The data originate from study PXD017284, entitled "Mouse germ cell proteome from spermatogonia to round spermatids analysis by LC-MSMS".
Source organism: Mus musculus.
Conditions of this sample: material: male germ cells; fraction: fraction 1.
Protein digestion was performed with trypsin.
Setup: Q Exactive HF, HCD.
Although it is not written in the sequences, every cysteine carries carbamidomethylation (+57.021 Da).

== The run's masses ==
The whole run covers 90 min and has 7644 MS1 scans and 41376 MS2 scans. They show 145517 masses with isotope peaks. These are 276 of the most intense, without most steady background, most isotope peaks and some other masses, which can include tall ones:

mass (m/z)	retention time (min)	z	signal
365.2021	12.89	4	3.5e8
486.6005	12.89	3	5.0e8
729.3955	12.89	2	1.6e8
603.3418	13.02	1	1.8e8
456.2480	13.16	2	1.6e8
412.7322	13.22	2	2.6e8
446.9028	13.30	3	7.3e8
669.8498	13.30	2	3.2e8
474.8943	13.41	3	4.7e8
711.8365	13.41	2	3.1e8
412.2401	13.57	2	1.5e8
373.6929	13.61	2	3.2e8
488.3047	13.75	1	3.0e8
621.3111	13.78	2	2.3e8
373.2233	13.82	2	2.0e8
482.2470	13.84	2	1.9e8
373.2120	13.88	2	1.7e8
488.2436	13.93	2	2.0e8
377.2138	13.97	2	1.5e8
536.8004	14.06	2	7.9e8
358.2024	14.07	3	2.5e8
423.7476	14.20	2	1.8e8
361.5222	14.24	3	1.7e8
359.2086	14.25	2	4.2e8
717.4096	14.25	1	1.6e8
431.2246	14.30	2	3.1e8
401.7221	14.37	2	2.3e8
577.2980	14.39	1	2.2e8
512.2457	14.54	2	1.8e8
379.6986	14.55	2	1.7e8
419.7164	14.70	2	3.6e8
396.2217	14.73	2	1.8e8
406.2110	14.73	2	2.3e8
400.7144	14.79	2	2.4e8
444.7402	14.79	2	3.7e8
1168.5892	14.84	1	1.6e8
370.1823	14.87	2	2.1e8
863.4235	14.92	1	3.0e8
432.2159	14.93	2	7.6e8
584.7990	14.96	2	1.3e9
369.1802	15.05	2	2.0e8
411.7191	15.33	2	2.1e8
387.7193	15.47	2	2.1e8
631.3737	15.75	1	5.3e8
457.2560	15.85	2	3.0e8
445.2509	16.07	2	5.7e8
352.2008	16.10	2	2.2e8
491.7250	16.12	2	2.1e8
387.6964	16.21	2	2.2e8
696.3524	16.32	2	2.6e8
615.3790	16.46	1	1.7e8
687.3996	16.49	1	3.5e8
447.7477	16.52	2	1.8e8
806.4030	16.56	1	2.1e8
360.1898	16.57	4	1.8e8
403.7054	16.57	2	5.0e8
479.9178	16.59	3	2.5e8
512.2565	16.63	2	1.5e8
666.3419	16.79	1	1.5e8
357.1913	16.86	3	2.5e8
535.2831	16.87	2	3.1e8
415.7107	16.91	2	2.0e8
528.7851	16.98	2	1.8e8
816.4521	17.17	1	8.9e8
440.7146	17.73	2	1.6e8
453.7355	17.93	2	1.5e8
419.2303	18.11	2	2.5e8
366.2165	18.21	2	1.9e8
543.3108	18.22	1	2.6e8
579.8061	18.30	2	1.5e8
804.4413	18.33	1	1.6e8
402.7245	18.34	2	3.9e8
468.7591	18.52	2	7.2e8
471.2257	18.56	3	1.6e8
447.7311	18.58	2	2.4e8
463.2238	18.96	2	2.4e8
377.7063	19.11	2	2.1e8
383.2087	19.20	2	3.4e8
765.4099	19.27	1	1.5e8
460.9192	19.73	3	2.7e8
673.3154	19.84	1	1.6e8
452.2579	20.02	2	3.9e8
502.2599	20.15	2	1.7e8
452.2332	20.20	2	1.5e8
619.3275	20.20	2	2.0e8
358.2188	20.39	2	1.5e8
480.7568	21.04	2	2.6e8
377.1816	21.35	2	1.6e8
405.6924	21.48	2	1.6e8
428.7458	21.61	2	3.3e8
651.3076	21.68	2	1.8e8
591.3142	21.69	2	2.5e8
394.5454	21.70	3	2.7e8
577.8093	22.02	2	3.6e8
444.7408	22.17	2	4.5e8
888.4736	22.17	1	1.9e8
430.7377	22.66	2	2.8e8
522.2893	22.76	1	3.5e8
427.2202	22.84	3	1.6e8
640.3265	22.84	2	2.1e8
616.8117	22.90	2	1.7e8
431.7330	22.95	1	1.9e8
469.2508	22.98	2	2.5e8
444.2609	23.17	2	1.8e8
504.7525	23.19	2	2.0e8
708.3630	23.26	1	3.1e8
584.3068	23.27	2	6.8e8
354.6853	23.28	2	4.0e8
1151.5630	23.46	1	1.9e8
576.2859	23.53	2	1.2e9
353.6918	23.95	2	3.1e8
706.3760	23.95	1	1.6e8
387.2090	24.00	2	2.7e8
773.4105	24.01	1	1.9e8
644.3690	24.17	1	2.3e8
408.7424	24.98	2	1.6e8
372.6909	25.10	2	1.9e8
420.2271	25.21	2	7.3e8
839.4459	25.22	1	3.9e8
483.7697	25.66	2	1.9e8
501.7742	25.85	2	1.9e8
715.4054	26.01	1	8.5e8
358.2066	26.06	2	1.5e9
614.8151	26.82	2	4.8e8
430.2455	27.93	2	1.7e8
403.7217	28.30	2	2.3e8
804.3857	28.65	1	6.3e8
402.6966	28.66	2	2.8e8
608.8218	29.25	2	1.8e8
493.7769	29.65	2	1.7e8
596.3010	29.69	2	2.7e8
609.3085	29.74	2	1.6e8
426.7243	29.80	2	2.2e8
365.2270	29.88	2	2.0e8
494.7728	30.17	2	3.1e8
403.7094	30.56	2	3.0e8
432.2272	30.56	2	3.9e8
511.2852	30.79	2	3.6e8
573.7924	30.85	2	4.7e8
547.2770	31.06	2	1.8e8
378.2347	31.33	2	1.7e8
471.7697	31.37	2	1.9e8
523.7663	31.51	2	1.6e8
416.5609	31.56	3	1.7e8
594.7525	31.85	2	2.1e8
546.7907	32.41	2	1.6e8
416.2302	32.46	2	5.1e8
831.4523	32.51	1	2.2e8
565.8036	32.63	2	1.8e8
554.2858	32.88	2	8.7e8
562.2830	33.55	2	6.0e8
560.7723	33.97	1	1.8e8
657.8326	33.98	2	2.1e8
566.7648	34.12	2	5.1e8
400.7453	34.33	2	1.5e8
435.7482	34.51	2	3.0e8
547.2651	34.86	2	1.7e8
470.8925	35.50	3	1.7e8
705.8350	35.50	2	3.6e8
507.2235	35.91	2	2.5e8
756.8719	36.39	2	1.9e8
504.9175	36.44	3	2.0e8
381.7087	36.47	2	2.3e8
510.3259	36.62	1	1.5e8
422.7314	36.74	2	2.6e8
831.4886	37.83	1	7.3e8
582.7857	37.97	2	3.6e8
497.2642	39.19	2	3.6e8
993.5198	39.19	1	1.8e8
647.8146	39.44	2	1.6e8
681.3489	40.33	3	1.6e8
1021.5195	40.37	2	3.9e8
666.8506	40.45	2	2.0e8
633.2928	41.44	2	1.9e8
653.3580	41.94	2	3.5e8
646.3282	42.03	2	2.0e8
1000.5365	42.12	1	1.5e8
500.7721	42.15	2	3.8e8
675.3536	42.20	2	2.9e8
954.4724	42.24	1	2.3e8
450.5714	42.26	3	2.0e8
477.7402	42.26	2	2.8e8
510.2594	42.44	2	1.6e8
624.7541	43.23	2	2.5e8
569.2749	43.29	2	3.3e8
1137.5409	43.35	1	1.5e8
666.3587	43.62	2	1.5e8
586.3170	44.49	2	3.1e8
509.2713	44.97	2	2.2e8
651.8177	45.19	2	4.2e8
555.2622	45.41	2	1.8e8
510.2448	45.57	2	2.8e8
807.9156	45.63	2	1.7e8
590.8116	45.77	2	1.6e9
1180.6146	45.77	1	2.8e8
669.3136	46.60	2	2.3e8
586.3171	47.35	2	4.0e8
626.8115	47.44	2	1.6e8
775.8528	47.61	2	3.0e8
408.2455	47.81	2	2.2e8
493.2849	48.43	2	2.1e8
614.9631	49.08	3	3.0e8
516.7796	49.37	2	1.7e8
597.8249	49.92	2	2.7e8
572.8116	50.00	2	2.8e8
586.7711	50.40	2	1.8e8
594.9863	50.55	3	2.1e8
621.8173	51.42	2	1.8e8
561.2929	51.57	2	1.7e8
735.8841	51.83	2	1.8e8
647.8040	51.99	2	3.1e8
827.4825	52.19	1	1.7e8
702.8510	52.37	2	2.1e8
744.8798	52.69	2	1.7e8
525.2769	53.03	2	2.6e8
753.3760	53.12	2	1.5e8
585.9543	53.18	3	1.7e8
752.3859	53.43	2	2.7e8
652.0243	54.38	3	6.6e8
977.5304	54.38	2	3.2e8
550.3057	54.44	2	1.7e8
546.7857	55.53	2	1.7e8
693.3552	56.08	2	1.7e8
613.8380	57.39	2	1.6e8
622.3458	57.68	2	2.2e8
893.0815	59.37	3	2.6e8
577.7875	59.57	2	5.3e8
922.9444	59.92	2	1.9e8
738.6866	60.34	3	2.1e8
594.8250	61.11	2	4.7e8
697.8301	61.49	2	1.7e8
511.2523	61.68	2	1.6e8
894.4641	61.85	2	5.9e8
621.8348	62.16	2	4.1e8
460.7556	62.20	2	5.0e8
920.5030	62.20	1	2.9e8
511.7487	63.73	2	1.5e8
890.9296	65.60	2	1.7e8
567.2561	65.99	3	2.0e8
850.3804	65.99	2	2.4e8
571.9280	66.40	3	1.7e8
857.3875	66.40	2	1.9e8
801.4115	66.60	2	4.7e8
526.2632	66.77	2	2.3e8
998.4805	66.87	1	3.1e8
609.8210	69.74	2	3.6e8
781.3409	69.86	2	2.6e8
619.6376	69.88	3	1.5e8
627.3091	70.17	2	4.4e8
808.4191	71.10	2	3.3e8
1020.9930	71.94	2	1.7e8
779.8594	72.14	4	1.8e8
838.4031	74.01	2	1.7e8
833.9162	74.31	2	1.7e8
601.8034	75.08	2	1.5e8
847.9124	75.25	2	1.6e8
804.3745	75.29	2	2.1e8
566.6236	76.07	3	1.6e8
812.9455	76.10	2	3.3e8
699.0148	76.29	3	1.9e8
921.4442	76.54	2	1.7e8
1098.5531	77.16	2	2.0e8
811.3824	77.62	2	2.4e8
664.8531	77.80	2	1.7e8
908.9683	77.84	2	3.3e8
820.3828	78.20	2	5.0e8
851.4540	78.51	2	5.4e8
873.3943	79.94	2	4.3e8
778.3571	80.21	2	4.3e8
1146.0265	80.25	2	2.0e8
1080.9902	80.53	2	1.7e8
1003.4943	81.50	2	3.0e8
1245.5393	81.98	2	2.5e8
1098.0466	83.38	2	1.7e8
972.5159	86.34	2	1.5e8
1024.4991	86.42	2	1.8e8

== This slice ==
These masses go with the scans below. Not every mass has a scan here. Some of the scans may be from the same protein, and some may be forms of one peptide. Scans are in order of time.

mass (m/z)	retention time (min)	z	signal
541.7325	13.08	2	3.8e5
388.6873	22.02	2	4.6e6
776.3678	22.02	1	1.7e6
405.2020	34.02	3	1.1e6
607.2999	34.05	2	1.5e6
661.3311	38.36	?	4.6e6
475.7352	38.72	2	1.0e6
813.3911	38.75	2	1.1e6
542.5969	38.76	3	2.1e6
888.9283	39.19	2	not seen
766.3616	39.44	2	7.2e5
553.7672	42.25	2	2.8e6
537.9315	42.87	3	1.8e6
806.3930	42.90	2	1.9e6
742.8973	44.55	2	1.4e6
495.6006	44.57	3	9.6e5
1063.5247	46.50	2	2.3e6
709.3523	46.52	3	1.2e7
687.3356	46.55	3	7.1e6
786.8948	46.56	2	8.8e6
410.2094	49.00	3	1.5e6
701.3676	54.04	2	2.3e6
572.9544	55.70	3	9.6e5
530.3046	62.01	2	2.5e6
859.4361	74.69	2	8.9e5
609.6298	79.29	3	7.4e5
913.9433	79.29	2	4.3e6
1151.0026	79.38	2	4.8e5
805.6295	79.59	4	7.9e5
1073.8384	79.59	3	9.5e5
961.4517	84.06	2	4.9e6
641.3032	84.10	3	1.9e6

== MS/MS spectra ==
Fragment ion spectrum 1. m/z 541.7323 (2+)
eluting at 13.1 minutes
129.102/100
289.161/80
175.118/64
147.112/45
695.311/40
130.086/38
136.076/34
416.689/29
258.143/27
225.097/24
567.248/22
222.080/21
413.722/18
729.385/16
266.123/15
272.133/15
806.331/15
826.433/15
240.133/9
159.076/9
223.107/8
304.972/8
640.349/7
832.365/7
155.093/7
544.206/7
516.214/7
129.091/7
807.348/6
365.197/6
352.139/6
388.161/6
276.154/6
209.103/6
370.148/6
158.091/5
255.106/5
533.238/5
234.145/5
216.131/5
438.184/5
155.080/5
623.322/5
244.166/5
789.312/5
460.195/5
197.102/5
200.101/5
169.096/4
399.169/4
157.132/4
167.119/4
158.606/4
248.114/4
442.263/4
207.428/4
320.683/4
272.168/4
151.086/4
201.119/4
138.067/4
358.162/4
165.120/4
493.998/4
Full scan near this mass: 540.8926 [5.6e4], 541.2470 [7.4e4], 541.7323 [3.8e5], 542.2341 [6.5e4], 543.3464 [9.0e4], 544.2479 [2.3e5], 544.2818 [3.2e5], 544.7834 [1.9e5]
Peptide matches:
* YSHQYDNR, secure
Source protein: Zinc finger FYVE domain-containing protein 1 (Zfyve1, Q810J8)
Interpreted peaks: 289.161 y_2, 175.118 y_1, 695.311 y_5, 136.076 imm. Y, 416.689 y_6++, 567.248 y_4, 272.133 y_2-NH3, 223.107 a_2, 832.365 y_6, 516.214 b_4, 388.161 b_3, 370.148 b_3-H2O, 158.091 y_1-NH3

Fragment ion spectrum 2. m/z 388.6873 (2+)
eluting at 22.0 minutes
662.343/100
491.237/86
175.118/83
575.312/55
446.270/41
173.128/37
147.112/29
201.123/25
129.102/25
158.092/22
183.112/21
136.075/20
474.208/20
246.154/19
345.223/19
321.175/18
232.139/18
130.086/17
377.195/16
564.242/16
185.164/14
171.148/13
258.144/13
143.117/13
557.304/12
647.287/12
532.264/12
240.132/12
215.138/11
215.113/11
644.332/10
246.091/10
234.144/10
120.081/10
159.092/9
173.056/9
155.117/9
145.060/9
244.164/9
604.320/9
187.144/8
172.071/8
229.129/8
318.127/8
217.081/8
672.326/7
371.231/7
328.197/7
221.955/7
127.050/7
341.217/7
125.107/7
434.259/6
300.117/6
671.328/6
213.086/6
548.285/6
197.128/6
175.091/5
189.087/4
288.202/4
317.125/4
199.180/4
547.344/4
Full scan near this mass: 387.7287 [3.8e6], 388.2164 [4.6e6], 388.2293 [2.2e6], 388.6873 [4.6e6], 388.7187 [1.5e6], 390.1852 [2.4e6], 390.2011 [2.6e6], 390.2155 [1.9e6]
Peptide matches:
* DGINMAR, probable
Source protein: Fanconi anemia group D2 protein homolog (Fancd2, Q80V62)
Interpreted peaks: 491.237 y_4, 175.118 y_1, 158.092 y_1-NH3, 474.208 y_4-NH3, 246.154 y_2, 377.195 y_3, 258.144 a_3, 173.056 b_2, 145.060 a_2, 604.320 y_5, 229.129 y_2-NH3, 317.125 internal NMA

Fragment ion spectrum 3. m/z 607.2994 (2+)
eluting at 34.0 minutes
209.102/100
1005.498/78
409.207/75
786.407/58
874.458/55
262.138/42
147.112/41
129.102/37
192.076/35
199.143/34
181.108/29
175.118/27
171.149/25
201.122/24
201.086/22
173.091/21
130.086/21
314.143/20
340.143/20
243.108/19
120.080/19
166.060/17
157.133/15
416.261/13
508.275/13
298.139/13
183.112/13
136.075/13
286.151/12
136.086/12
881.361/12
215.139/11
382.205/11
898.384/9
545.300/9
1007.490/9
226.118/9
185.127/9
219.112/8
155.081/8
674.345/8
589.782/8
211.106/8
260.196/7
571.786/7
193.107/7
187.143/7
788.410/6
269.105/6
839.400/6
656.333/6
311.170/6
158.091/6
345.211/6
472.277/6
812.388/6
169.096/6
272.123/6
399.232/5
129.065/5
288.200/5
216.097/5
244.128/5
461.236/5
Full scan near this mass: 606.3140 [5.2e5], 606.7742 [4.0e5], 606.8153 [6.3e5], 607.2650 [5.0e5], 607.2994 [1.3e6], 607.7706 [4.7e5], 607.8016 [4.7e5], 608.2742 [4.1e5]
Peptide matches:
* AHMSLEEQLR, secure
Source protein: Bromodomain-containing protein 1 (Brd1, G5E8P1)
Interpreted peaks: 209.102 b_2, 1005.498 y_8, 874.458 y_7, 181.108 a_2, 175.118 y_1, 340.143 b_3, 416.261 y_3, 545.300 y_4, 674.345 y_5, 571.786 y_9++, 656.333 y_5-H2O, 158.091 y_1-NH3, 399.232 y_3-NH3, 288.200 y_2

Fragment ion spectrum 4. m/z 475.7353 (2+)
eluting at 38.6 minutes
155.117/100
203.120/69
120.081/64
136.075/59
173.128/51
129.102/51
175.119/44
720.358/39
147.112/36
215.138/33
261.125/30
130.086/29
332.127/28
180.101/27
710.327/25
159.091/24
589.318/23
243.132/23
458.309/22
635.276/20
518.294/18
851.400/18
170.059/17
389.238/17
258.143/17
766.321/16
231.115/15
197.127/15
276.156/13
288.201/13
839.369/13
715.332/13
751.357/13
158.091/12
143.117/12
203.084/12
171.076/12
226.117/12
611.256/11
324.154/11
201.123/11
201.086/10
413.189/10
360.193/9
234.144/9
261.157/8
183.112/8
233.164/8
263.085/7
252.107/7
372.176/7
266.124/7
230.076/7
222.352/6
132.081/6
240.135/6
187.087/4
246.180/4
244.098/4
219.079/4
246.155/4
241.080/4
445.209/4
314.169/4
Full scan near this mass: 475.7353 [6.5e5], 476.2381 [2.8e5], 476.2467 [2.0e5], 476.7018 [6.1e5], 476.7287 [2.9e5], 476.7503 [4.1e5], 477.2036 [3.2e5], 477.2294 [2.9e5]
Peptide matches:
* VMMAELEK, secure
Source protein: Fanconi anemia group D2 protein homolog (Fancd2, Q80V62)
Interpreted peaks: 203.120 a_2, 129.102 y_1-H2O, 720.358 y_6, 147.112 y_1, 130.086 y_1-NH3, 332.127 internal MAE, 589.318 y_5, 851.400 y_7, 389.238 y_3, 258.143 y_2-H2O, 231.115 b_2, 276.156 y_2, 372.176 internal ELE, 445.209 internal MAEL, 314.169 internal AEL

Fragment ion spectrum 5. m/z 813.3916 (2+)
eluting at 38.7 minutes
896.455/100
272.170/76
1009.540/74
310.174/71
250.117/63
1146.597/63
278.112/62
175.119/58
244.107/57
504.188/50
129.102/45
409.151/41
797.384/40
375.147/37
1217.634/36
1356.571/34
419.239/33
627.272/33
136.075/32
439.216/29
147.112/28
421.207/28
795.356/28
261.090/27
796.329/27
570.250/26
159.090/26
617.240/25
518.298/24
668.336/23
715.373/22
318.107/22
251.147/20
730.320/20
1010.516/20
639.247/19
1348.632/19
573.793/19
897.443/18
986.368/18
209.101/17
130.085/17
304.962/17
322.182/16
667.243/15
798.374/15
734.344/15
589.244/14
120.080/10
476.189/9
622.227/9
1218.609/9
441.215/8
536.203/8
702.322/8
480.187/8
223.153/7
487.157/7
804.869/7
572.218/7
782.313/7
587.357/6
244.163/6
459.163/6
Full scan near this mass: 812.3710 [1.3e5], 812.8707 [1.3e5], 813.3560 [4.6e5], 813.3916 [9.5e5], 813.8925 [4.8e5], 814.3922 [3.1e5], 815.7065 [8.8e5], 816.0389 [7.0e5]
Peptide matches:
* NYMAHLVEVQHER, secure
Source protein: Integrator complex subunit 1 (Ints1, Q6P4S8)
Interpreted peaks: 896.455 y_7, 1009.540 y_8, 250.117 a_2, 1146.597 y_9, 278.112 b_2, 175.119 y_1, 409.151 b_3, 797.384 y_6, 1217.634 y_10, 136.075 imm. Y, 261.090 b_2-NH3, 617.240 b_5, 668.336 y_5, 251.147 internal HL, 730.320 b_6, 573.793 y_9++, 209.101 internal AH, 322.182 internal AHL, 441.215 y_3, 480.187 b_4, 223.153 internal HL-CO, 804.869 prec-NH3++

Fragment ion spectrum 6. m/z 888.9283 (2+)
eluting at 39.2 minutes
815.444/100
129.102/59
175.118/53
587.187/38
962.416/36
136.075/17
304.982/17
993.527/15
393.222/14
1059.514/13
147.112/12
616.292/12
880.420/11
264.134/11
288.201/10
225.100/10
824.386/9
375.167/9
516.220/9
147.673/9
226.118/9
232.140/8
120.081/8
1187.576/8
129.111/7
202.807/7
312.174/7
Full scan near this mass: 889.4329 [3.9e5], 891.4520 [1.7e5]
Peptide matches:
* KMDTNKEDPELMLGR, probable
Source protein: Serine/threonine-protein kinase mTOR (Mtor, Q9JLN9)
Interpreted peaks: 815.444 y_7, 175.118 y_1, 962.416 b_8, 1059.514 y_9, 880.420 prec-NH3++, 375.167 b_3, 232.140 y_2, 129.111 imm. R

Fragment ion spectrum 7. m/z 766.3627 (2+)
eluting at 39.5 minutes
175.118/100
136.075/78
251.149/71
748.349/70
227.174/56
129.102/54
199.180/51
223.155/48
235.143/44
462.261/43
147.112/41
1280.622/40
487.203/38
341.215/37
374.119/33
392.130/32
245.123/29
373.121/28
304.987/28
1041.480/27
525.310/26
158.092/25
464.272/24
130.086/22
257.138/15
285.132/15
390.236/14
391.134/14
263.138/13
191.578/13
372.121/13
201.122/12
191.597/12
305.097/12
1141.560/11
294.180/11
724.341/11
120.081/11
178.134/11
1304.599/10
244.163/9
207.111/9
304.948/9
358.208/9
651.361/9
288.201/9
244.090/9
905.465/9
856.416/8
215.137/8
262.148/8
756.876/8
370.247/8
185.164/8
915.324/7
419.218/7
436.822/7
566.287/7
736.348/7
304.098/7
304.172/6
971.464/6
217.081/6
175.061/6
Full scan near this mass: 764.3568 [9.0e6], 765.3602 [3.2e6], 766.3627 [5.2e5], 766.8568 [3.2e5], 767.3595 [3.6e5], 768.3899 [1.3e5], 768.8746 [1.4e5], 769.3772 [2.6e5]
Peptide matches: unidentified

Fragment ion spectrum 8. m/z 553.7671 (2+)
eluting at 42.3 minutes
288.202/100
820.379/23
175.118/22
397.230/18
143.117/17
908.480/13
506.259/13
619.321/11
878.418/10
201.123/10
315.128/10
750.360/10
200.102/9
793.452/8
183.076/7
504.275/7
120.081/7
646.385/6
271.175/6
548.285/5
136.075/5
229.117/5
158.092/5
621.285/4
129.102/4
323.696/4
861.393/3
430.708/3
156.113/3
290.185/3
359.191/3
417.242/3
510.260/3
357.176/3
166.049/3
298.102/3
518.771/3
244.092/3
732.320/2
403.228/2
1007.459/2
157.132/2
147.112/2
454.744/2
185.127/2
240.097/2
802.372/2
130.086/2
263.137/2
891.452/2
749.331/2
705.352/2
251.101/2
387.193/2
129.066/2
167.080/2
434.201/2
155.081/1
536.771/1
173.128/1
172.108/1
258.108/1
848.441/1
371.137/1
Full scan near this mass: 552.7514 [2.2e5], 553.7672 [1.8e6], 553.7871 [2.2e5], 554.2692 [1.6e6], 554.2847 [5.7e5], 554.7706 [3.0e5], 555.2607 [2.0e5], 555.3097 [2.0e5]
Peptide matches:
* VEQMAMELR, secure
Source protein: Bromodomain-containing protein 1 (Brd1, G5E8P1)
Interpreted peaks: 288.202 y_2, 175.118 y_1, 619.321 y_5, 878.418 y_7, 201.123 a_2, 750.360 y_6, 271.175 y_2-NH3, 548.285 y_4, 229.117 b_2, 158.092 y_1-NH3, 861.393 y_7-NH3, 430.708 y_7-H2O++, 417.242 y_3, 357.176 b_3, 1007.459 y_8, 240.097 internal EQ-H2O, 258.108 internal EQ

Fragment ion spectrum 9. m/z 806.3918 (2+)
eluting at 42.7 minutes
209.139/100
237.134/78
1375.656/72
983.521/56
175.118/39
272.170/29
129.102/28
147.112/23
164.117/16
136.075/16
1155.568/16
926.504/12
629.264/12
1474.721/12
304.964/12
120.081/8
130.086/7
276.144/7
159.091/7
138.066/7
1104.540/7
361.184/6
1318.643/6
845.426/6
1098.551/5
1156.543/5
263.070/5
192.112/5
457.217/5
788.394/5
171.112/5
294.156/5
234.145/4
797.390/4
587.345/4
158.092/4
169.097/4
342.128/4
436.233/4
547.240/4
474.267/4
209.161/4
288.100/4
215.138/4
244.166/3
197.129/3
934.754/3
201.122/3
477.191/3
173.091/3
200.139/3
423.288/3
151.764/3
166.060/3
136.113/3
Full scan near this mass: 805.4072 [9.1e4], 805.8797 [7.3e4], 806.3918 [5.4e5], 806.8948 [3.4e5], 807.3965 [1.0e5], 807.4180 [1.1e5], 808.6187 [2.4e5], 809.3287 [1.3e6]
Peptide matches:
* HVGYGDGPGGQLLGER, secure
Source protein: Serine/threonine-protein kinase Nek3 (Nek3, Q9R0A5)
Interpreted peaks: 209.139 a_2, 237.134 b_2, 1375.656 y_14, 983.521 y_10, 175.118 y_1, 136.075 imm. Y, 1155.568 y_12, 926.504 y_9, 629.264 b_6, 1474.721 y_15, 276.144 b_3-H2O, 361.184 y_3, 1318.643 y_13, 1098.551 y_11, 457.217 b_4, 171.112 internal LG, 294.156 b_3, 797.390 prec-H2O++, 587.345 y_5, 158.092 y_1-NH3, 474.267 y_4

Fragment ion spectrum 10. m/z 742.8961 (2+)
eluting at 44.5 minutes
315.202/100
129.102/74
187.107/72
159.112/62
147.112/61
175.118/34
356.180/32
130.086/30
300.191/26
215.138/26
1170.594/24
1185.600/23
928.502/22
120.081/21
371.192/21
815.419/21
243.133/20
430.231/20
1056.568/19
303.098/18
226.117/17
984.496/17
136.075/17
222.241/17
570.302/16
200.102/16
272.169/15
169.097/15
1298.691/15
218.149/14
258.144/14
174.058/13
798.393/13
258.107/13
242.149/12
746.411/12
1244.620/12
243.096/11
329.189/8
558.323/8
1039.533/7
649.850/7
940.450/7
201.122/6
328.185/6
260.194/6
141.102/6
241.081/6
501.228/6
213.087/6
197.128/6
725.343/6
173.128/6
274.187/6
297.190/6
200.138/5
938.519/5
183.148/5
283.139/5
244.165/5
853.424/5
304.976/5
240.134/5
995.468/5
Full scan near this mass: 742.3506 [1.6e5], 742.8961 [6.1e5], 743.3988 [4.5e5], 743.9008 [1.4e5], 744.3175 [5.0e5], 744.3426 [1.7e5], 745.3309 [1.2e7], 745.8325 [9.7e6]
Peptide matches:
* SVLEQLQEKDPAK, secure
Source protein: Bromodomain-containing protein 1 (Brd1, G5E8P1)
Interpreted peaks: 315.202 y_3, 129.102 y_1-H2O, 187.107 b_2, 159.112 a_2, 147.112 y_1, 130.086 y_1-NH3, 300.191 b_3, 215.138 internal LE-CO, 1170.594 b_10, 1185.600 y_10, 928.502 y_8, 371.192 internal LEQ, 815.419 y_7, 243.133 internal LE, 430.231 y_4, 1056.568 y_9, 169.097 b_2-H2O, 1298.691 y_11, 218.149 y_2, 258.144 internal EK, 798.393 y_7-NH3, 258.107 internal EQ, 242.149 internal QL, 558.323 y_5, 1039.533 y_9-NH3, 649.850 y_11++, 201.122 y_2-NH3, 501.228 internal QEKD, 213.087 internal DP, 297.190 y_3-H2O, 200.138 y_2-H2O, 240.134 internal EK-H2O

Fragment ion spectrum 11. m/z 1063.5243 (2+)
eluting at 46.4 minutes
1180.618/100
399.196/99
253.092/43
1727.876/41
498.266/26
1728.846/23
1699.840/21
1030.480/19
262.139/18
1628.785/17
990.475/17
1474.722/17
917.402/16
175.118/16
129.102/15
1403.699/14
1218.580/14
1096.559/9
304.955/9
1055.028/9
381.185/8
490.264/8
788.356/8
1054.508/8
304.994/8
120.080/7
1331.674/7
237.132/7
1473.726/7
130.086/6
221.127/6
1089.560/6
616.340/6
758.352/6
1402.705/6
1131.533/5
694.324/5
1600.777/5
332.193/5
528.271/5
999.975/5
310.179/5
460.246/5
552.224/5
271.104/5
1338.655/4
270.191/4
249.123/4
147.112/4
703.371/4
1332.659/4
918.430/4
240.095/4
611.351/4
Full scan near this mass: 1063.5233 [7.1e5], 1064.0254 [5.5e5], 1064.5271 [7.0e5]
Peptide matches:
* LREEMEEITQQQLVHDK, secure
Source protein: Serine/threonine-protein kinase mTOR (Mtor, Q9JLN9)
Interpreted peaks: 399.196 y_3, 253.092 internal HD, 1727.876 b_14, 498.266 y_4, 1030.480 b_8, 262.139 y_2, 1628.785 b_13, 990.475 b_16++, 917.402 b_7, 129.102 y_1-H2O, 1096.559 y_9, 1055.028 prec-NH3++, 381.185 y_3-H2O, 788.356 b_6, 1054.508 prec-H2O++, 237.132 internal VH, 130.086 y_1-NH3, 758.352 b_12++, 1131.533 b_9, 694.324 b_11++, 528.271 b_4, 270.191 b_2, 147.112 y_1, 611.351 y_5
Another precursor seems to contribute: FTTSDVAAIETDKEGVQNAK/2 at m/z 1062.52, with 249.123 b_2, 332.193 y_3, 460.246 y_4, 552.224 b_5, 616.340 y_6, 1331.674 y_12, 1402.705 y_13

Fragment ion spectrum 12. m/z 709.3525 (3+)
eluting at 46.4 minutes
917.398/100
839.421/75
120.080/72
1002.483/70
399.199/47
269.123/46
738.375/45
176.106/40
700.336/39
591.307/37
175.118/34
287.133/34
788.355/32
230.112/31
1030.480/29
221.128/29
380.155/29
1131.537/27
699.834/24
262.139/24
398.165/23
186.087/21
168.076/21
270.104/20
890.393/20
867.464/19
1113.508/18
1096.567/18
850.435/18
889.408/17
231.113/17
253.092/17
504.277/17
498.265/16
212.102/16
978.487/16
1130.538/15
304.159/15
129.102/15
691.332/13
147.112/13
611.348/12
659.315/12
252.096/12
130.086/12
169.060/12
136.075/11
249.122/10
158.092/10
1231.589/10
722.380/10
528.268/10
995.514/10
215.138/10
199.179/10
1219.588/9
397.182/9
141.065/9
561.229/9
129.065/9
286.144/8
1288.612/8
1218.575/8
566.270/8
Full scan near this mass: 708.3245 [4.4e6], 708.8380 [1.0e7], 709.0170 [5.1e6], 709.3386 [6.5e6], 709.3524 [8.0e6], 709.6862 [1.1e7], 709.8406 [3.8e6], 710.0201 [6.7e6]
The same neutral mass as scan 11, at another charge and at about the same time. Recurring here: that scan's b_8, b_9, y_1, y_2, y_3, y_4, y_5 and y_9.
Peptide matches:
* LREEMEEITQQQLVHDK, secure
Source protein: Serine/threonine-protein kinase mTOR (Mtor, Q9JLN9)
Interpreted peaks: 917.398 b_7, 1002.483 a_8, 399.199 y_3, 788.355 b_6, 1030.480 b_8, 1131.537 b_9, 262.139 y_2, 867.464 y_7, 1113.508 b_9-H2O, 1096.567 y_9, 850.435 y_7-NH3, 889.408 a_7, 498.265 y_4, 978.487 y_8-NH3, 129.102 y_1-H2O, 147.112 y_1, 611.348 y_5, 659.315 b_5, 130.086 y_1-NH3, 722.380 y_6-NH3, 995.514 y_8, 566.270 b_9++

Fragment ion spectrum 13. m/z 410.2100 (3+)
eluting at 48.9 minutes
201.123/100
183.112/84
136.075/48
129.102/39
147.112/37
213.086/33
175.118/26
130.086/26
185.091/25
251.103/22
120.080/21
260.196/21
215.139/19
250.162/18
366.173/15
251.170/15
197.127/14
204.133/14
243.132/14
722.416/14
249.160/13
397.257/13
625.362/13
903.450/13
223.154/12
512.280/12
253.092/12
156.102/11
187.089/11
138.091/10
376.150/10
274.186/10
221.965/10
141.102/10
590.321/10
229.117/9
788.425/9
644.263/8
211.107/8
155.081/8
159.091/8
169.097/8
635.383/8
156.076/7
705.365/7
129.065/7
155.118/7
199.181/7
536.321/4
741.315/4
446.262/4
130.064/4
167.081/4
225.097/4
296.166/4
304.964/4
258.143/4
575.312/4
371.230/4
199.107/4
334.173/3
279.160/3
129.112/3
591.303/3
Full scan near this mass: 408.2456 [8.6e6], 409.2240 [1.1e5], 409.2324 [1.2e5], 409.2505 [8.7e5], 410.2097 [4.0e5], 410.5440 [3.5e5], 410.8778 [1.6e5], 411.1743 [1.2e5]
Peptide matches:
* EVPDYLDHIK, secure
Source protein: Bromodomain-containing protein 1 (Brd1, G5E8P1) (or a close relative)
Interpreted peaks: 201.123 a_2, 136.075 imm. Y, 129.102 y_1-H2O, 147.112 y_1, 130.086 y_1-NH3, 260.196 y_2, 366.173 internal LDH, 397.257 y_3, 625.362 y_5, 903.450 y_7, 512.280 y_4, 376.150 internal PDY, 229.117 b_2, 788.425 y_6, 211.107 b_2-H2O, 741.315 internal PDYLDH, 334.173 y_8+++

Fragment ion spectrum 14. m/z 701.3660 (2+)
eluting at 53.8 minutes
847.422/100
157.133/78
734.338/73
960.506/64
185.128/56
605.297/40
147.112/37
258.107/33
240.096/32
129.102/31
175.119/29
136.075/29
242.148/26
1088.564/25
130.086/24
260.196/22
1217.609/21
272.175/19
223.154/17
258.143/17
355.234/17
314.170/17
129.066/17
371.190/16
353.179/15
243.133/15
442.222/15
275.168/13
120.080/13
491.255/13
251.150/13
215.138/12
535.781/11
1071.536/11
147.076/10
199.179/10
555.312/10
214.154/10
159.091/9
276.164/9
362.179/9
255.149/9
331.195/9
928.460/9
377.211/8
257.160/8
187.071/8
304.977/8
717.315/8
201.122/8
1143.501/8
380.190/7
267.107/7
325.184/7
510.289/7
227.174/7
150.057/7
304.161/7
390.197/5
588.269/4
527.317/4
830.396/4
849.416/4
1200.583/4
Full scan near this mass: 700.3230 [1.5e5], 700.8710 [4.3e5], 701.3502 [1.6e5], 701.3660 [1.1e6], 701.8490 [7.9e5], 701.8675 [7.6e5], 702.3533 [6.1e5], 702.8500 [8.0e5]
Peptide matches:
* ALEQLLENNTTR, secure
Source protein: Zinc finger FYVE domain-containing protein 1 (Zfyve1, Q810J8)
Interpreted peaks: 847.422 y_7, 157.133 a_2, 734.338 y_6, 960.506 y_8, 185.128 b_2, 605.297 y_5, 258.107 internal EQ, 240.096 internal EQ-H2O, 175.119 y_1, 242.148 internal QL, 1088.564 y_9, 1217.609 y_10, 355.234 internal QLL, 314.170 b_3, 371.190 internal LEQ, 353.179 internal LEQ-H2O, 243.133 internal LE, 442.222 b_4, 491.255 y_4, 215.138 internal LE-CO, 535.781 y_9-H2O++, 1071.536 y_9-NH3, 199.179 internal LL-CO, 555.312 b_5, 214.154 internal QL-CO, 276.164 y_2, 377.211 y_3, 717.315 y_6-NH3, 227.174 internal LL, 588.269 y_5-NH3, 527.317 a_5, 830.396 y_7-NH3, 1200.583 y_10-NH3

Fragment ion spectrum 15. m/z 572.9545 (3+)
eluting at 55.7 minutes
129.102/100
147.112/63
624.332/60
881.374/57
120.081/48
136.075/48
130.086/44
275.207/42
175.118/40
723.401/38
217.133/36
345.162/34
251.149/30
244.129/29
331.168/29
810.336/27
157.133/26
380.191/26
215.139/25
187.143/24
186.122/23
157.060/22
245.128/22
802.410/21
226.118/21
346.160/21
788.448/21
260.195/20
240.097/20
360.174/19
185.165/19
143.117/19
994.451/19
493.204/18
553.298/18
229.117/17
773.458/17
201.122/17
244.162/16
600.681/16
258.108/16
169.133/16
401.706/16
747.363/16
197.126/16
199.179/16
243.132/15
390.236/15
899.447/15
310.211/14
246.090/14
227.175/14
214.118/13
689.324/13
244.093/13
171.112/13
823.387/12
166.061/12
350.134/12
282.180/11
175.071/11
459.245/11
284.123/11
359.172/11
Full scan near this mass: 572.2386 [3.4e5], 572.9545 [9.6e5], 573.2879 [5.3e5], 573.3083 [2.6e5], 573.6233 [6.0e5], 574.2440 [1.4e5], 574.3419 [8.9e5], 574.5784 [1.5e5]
Peptide matches:
* LHEWEDALVAYDKK, secure
Source protein: Serine/threonine-protein kinase mTOR (Mtor, Q9JLN9)
Interpreted peaks: 129.102 y_1-H2O, 147.112 y_1, 624.332 y_5, 881.374 b_7, 136.075 imm. Y, 130.086 y_1-NH3, 275.207 y_2, 723.401 y_6, 251.149 b_2, 810.336 b_6, 380.191 b_3, 994.451 b_8, 553.298 y_4, 390.236 y_3, 350.134 internal AYD

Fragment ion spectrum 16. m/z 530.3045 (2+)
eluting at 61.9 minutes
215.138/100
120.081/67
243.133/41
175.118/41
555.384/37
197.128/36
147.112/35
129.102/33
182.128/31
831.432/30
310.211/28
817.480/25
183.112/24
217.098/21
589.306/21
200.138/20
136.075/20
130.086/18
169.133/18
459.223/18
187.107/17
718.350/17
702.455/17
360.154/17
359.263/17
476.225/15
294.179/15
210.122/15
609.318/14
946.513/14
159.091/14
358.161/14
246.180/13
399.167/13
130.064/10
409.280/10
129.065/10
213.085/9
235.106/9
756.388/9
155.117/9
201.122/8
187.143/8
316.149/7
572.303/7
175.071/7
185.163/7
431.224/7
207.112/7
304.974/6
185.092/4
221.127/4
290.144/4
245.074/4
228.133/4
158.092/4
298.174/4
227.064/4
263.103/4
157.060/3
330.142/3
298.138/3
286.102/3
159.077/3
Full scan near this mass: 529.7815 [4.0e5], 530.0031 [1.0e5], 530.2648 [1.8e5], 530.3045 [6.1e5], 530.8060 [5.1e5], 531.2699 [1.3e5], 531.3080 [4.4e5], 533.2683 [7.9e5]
Peptide matches:
* LEDFPVIVK, secure
Source protein: Fanconi anemia group D2 protein homolog (Fancd2, Q80V62)
Interpreted peaks: 215.138 a_2, 120.081 imm. F, 243.133 b_2, 555.384 y_5, 147.112 y_1, 129.102 y_1-H2O, 310.211 internal PVI, 817.480 y_7, 130.086 y_1-NH3, 459.223 internal DFPV, 702.455 y_6, 360.154 internal DFP, 359.263 y_3, 946.513 y_8, 358.161 b_3, 246.180 y_2, 409.280 internal PVIV

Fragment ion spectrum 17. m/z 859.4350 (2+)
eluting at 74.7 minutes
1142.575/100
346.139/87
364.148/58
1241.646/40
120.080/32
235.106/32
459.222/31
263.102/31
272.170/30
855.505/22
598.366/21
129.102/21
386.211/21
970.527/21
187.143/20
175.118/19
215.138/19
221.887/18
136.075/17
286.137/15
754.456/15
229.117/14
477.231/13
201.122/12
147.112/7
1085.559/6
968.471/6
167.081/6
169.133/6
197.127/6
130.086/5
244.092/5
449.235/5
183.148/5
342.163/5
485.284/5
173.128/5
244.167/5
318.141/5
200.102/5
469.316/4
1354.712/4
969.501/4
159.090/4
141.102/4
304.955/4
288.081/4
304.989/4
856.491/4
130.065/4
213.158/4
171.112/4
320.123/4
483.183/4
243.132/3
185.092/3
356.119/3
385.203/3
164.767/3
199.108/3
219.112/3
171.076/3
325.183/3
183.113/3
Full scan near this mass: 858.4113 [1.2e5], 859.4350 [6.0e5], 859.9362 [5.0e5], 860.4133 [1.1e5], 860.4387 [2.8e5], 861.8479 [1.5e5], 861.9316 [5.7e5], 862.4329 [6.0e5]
Peptide matches:
* DFTLVGDDTGVLVNPR, secure
Source protein: Glutamine and serine-rich protein 1 (Qser1, A0A338P6K9)
Interpreted peaks: 1142.575 y_11, 346.139 b_3-H2O, 364.148 b_3, 1241.646 y_12, 120.080 imm. F, 235.106 a_2, 459.222 b_4-H2O, 263.102 b_2, 272.170 y_2, 855.505 y_8, 598.366 y_5, 386.211 y_3, 970.527 y_9, 187.143 internal TL-CO, 175.118 y_1, 215.138 internal TL, 754.456 y_7, 477.231 b_4, 1085.559 y_10, 197.127 internal TL-H2O, 449.235 a_4, 485.284 y_4, 1354.712 y_13, 288.081 internal GDD, 213.158 internal LV

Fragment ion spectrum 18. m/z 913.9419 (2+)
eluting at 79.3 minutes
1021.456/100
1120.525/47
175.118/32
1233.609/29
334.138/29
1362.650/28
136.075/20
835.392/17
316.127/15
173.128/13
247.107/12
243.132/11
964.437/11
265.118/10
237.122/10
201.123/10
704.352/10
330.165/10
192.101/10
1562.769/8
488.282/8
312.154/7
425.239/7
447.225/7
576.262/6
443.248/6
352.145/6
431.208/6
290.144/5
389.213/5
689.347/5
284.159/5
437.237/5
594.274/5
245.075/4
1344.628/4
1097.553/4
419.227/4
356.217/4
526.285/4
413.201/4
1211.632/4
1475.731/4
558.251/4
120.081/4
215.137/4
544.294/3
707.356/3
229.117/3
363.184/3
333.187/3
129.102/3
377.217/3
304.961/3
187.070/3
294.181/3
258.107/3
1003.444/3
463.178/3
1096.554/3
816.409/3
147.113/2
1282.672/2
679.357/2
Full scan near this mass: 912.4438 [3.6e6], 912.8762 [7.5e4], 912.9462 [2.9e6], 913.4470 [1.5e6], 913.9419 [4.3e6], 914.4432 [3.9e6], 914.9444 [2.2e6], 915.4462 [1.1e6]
Peptide matches:
* YTSIELVGEMSEVVDR, secure
Source protein: Transportin-3 (Tnpo3, Q6P2B1)
Interpreted peaks: 1021.456 y_9, 1120.525 y_10, 175.118 y_1, 1233.609 y_11, 334.138 b_3-H2O, 1362.650 y_12, 136.075 imm. Y, 835.392 y_7, 173.128 internal SI-CO, 247.107 b_2-H2O, 243.132 internal IE, 964.437 y_8, 265.118 b_2, 237.122 a_2, 201.123 internal SI, 704.352 y_6, 330.165 internal SIE, 1562.769 y_14, 488.282 y_4, 312.154 internal SIE-H2O, 447.225 b_4-H2O, 576.262 b_5-H2O, 443.248 internal SIEL, 352.145 b_3, 290.144 y_2, 389.213 y_3, 689.347 b_6-H2O, 594.274 b_5, 1344.628 y_12-H2O, 356.217 internal IEL, 1475.731 y_13, 215.137 internal IE-CO, 707.356 b_6, 229.117 internal EV, 187.070 internal GE, 1003.444 y_9-H2O

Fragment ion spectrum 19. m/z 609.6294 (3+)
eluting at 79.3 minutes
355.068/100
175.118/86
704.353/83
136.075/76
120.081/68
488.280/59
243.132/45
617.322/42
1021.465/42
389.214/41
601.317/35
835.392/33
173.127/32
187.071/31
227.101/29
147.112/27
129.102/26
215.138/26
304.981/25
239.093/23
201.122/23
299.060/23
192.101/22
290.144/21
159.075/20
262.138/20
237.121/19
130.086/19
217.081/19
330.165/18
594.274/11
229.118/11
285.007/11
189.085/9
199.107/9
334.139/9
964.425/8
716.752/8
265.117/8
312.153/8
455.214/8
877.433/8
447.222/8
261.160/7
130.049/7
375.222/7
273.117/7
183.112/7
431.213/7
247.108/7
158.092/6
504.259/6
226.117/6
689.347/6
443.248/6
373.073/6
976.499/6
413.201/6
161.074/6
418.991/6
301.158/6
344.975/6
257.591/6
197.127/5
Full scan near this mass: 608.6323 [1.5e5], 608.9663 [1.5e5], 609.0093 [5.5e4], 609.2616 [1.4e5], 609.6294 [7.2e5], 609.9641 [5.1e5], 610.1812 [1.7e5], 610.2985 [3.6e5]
The same neutral mass as scan 18, at another charge and at about the same time. The peaks in common include that scan's b_5, y_1, y_2, y_3, y_4, y_6, y_7 and y_9.
Peptide matches:
* YTSIELVGEMSEVVDR, secure
Source protein: Transportin-3 (Tnpo3, Q6P2B1)
Interpreted peaks: 175.118 y_1, 704.353 y_6, 136.075 imm. Y, 488.280 y_4, 243.132 internal IE, 617.322 y_5, 1021.465 y_9, 389.214 y_3, 835.392 y_7, 173.127 internal SI-CO, 187.071 internal GE, 215.138 internal IE-CO, 201.122 internal SI, 290.144 y_2, 159.075 internal GE-CO, 237.121 a_2, 217.081 internal SE, 330.165 internal SIE, 594.274 b_5, 229.118 internal EV, 189.085 internal TS, 334.139 b_3-H2O, 265.117 b_2, 312.153 internal SIE-H2O, 447.222 b_4-H2O, 273.117 y_2-NH3, 183.112 internal SI-H2O, 431.213 internal TSIE, 247.108 b_2-H2O, 158.092 y_1-NH3, 689.347 b_6-H2O, 443.248 internal SIEL

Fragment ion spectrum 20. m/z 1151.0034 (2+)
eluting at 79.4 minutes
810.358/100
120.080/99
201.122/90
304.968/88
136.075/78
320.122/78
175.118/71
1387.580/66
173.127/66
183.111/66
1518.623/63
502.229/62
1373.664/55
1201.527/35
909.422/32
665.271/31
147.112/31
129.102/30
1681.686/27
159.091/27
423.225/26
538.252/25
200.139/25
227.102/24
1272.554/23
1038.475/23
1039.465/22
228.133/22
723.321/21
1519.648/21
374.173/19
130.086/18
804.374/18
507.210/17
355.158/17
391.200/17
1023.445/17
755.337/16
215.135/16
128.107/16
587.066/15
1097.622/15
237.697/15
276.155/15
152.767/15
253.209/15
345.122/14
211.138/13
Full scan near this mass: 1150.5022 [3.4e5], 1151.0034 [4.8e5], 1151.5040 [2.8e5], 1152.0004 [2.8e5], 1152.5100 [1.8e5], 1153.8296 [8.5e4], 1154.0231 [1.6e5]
Peptide matches:
* VTVDGFYMDAYEVSNADFEK selected as M+1, secure
Source protein: Formylglycine-generating enzyme (Sumf1, Q8R0F3)
Interpreted peaks: 810.358 y_7, 120.080 imm. F, 201.122 b_2, 136.075 imm. Y, 320.122 internal DGF, 1387.580 y_12, 173.127 a_2, 183.111 b_2-H2O, 1518.623 y_13, 1201.527 y_10, 909.422 y_8, 147.112 y_1, 129.102 y_1-H2O, 1681.686 y_14, 423.225 y_3, 538.252 y_4, 1272.554 y_11, 1038.475 y_9, 723.321 y_6, 130.086 y_1-NH3, 276.155 y_2

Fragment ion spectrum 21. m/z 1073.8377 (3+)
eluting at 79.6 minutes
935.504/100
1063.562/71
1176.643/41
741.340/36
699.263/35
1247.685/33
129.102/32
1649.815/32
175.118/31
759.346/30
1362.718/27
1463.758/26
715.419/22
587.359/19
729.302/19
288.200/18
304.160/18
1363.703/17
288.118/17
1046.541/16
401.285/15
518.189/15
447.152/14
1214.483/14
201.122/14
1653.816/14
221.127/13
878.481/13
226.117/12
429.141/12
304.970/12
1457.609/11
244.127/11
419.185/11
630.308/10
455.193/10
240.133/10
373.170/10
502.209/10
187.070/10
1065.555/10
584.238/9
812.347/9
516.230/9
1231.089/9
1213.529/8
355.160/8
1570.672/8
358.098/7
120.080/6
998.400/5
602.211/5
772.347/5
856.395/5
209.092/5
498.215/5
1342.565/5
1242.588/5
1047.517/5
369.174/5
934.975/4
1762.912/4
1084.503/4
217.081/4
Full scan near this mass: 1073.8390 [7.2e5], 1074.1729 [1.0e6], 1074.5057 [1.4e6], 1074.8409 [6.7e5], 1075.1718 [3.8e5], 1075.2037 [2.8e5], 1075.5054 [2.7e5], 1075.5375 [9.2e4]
Peptide matches:
* DKEEKEPPMEEDIGETDALQGYQWLLR, secure
Source protein: Integrator complex subunit 1 (Ints1, Q6P4S8)
Interpreted peaks: 935.504 y_7, 1063.562 y_8, 1176.643 y_9, 741.340 b_6-H2O, 699.263 internal PPMEED, 1247.685 y_10, 1649.815 y_14, 175.118 y_1, 759.346 b_6, 1362.718 y_11, 1463.758 y_12, 715.419 y_5, 587.359 y_4, 729.302 b_12++, 288.200 y_2, 288.118 internal GET, 1046.541 y_8-NH3, 401.285 y_3, 878.481 y_6, 226.117 b_2-H2O, 1457.609 b_12, 244.127 b_2, 630.308 b_5, 455.193 internal EPPM, 373.170 b_3, 502.209 b_4, 187.070 internal GE, 584.238 internal PPMEE, 516.230 internal EEKE, 1231.089 y_21++, 1213.529 b_10, 355.160 b_3-H2O, 1570.672 b_13, 602.211 internal PMEED, 856.395 b_7, 1342.565 b_11, 1762.912 y_15, 1084.503 b_9, 217.081 internal TD

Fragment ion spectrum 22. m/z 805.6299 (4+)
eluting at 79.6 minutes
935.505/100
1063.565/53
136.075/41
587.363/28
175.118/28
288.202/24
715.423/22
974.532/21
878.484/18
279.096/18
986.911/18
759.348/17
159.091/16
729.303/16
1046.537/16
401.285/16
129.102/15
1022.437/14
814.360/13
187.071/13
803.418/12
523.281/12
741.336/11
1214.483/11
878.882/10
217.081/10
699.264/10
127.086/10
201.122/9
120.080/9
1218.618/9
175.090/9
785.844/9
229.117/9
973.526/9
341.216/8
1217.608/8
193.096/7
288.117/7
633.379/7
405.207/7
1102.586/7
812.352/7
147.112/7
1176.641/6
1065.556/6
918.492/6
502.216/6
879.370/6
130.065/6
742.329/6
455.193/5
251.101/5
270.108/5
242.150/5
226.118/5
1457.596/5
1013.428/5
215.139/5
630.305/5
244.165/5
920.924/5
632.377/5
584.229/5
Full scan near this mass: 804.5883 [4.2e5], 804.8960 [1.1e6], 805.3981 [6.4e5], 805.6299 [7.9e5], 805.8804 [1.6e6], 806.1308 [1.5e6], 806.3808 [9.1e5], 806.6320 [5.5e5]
Same neutral mass as scan 21, in a different charge state and at about the same time. The peaks in common include scan 21's y_2, y_3, y_4, y_5, y_6, y_7, y_8 and y_9.
Peptide matches:
* DKEEKEPPMEEDIGETDALQGYQWLLR, secure
Source protein: Integrator complex subunit 1 (Ints1, Q6P4S8)
Interpreted peaks: 935.505 y_7, 1063.565 y_8, 136.075 imm. Y, 587.363 y_4, 175.118 y_1, 288.202 y_2, 715.423 y_5, 878.484 y_6, 986.911 b_17++, 759.348 b_6, 159.091 imm. W, 729.303 b_12++, 1046.537 y_8-NH3, 401.285 y_3, 1022.437 b_18++, 814.360 b_14++, 187.071 internal GE, 741.336 b_6-H2O, 878.882 b_15++, 217.081 internal TD, 699.264 internal PPMEED, 201.122 internal DI-CO, 785.844 b_13++, 229.117 internal DI, 288.117 internal GET, 1176.641 y_9, 502.216 b_4, 742.329 b_6-NH3, 455.193 internal EPPM, 270.108 internal GET-H2O, 242.150 internal LQ, 226.118 b_2-H2O, 1457.596 b_12, 1013.428 b_18-H2O++, 630.305 b_5

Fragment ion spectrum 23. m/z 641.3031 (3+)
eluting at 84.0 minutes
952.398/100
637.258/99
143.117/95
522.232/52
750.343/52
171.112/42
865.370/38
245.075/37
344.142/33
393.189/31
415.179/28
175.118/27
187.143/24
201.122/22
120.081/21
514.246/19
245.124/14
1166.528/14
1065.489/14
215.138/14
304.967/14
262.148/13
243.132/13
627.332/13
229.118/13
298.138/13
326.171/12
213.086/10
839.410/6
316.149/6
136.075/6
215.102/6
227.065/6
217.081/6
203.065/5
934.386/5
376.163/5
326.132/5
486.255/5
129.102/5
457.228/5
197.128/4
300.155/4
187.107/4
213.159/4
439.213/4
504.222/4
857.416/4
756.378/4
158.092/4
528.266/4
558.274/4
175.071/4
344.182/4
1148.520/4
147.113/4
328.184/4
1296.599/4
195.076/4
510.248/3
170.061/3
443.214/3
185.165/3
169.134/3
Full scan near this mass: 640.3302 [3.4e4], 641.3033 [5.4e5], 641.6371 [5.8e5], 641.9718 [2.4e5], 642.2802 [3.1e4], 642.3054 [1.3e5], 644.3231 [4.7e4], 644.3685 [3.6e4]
Peptide matches:
* AVEDVLETLSDIDEMSR, secure
Source protein: Integrator complex subunit 1 (Ints1, Q6P4S8)
Interpreted peaks: 952.398 y_8, 637.258 y_5, 143.117 a_2, 522.232 y_4, 750.343 y_6, 171.112 b_2, 865.370 y_7, 245.075 internal ED, 344.142 internal VED, 393.189 y_3, 415.179 b_4, 175.118 y_1, 187.143 internal TL-CO, 201.122 internal LS, 514.246 b_5, 245.124 y_2-NH3, 1166.528 y_10, 1065.489 y_9, 215.138 internal TL, 262.148 y_2, 243.132 internal LE, 627.332 b_6, 229.118 internal VE, 298.138 internal LSD-H2O, 326.171 internal LET-H2O, 839.410 b_8-H2O, 316.149 internal LSD, 215.102 internal DV, 227.065 internal ED-H2O, 217.081 internal ED-CO, 203.065 internal SD, 934.386 y_8-H2O, 376.163 y_3-NH3, 326.132 internal VED-H2O, 486.255 a_5, 457.228 internal EDVL, 197.128 internal TL-H2O, 300.155 b_3, 187.107 internal DV-CO, 213.159 internal VL, 504.222 y_4-H2O, 857.416 b_8, 756.378 b_7, 158.092 y_1-NH3, 175.071 internal SD-CO, 344.182 internal LET, 1148.520 y_10-H2O, 328.184 internal DVL, 443.214 internal VEDV, 185.165 internal VL-CO

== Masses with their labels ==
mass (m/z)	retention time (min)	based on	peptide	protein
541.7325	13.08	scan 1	YSHQYDNR	Zfyve1
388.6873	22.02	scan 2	DGINMAR	Fancd2
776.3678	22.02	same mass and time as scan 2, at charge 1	DGINMAR	Fancd2
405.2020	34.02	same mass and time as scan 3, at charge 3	AHMSLEEQLR	Brd1
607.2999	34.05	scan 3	AHMSLEEQLR	Brd1
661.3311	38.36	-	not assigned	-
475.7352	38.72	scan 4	VMMAELEK	Fancd2
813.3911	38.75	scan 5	NYMAHLVEVQHER	Ints1
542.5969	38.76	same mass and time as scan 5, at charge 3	NYMAHLVEVQHER	Ints1
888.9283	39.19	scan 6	KMDTNKEDPELMLGR	Mtor
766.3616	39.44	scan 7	not assigned	-
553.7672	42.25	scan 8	VEQMAMELR	Brd1
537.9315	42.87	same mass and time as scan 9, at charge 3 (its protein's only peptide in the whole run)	HVGYGDGPGGQLLGER	Nek3 (rests on one peptide)
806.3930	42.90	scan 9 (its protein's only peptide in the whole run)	HVGYGDGPGGQLLGER	Nek3 (rests on one peptide)
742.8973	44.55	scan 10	SVLEQLQEKDPAK	Brd1
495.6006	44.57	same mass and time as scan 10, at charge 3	SVLEQLQEKDPAK	Brd1
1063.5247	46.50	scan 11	LREEMEEITQQQLVHDK	Mtor
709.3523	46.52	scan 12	LREEMEEITQQQLVHDK	Mtor
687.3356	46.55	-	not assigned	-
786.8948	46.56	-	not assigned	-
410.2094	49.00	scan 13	EVPDYLDHIK	Brd1 (or a close relative)
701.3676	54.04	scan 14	ALEQLLENNTTR	Zfyve1
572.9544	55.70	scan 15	LHEWEDALVAYDKK	Mtor
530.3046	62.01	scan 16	LEDFPVIVK	Fancd2
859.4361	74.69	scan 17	DFTLVGDDTGVLVNPR	Qser1
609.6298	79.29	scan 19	YTSIELVGEMSEVVDR	Tnpo3
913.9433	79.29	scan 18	YTSIELVGEMSEVVDR	Tnpo3
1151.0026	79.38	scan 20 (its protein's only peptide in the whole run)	VTVDGFYMDAYEVSNADFEK selected as M+1	Sumf1 (rests on one peptide)
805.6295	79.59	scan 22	DKEEKEPPMEEDIGETDALQGYQWLLR	Ints1
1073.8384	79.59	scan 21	DKEEKEPPMEEDIGETDALQGYQWLLR	Ints1
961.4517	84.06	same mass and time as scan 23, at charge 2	AVEDVLETLSDIDEMSR	Ints1
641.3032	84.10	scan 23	AVEDVLETLSDIDEMSR	Ints1

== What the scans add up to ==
- Scans 1 and 14: 2 peptides of Zinc finger FYVE domain-containing protein 1 (Zfyve1, Q810J8). These scans cover residues 377-388 and 461-468 of its 777 residues.
- Scans 2, 4 and 16: 3 peptides of Fanconi anemia group D2 protein homolog (Fancd2, Q80V62). These scans cover residues 166-172, 273-281 and 1235-1242 of its 1450 residues.
- Scans 3, 8, 10 and 13: 4 peptides of Bromodomain-containing protein 1 (Brd1, G5E8P1). These scans cover residues 555-563, 573-585, 595-604 and 710-719 of its 1058 residues. 1 of the peptides could also come from a close relative.
- Scans 5, 21, 22 and 23: 3 peptides of Integrator complex subunit 1 (Ints1, Q6P4S8). These scans cover residues 1007-1033, 1286-1298 and 2064-2080 of its 2195 residues.
- Scans 6, 11, 12 and 15: 3 peptides of Serine/threonine-protein kinase mTOR (Mtor, Q9JLN9). These scans cover residues 282-298 and 1453-1480 of its 2549 residues.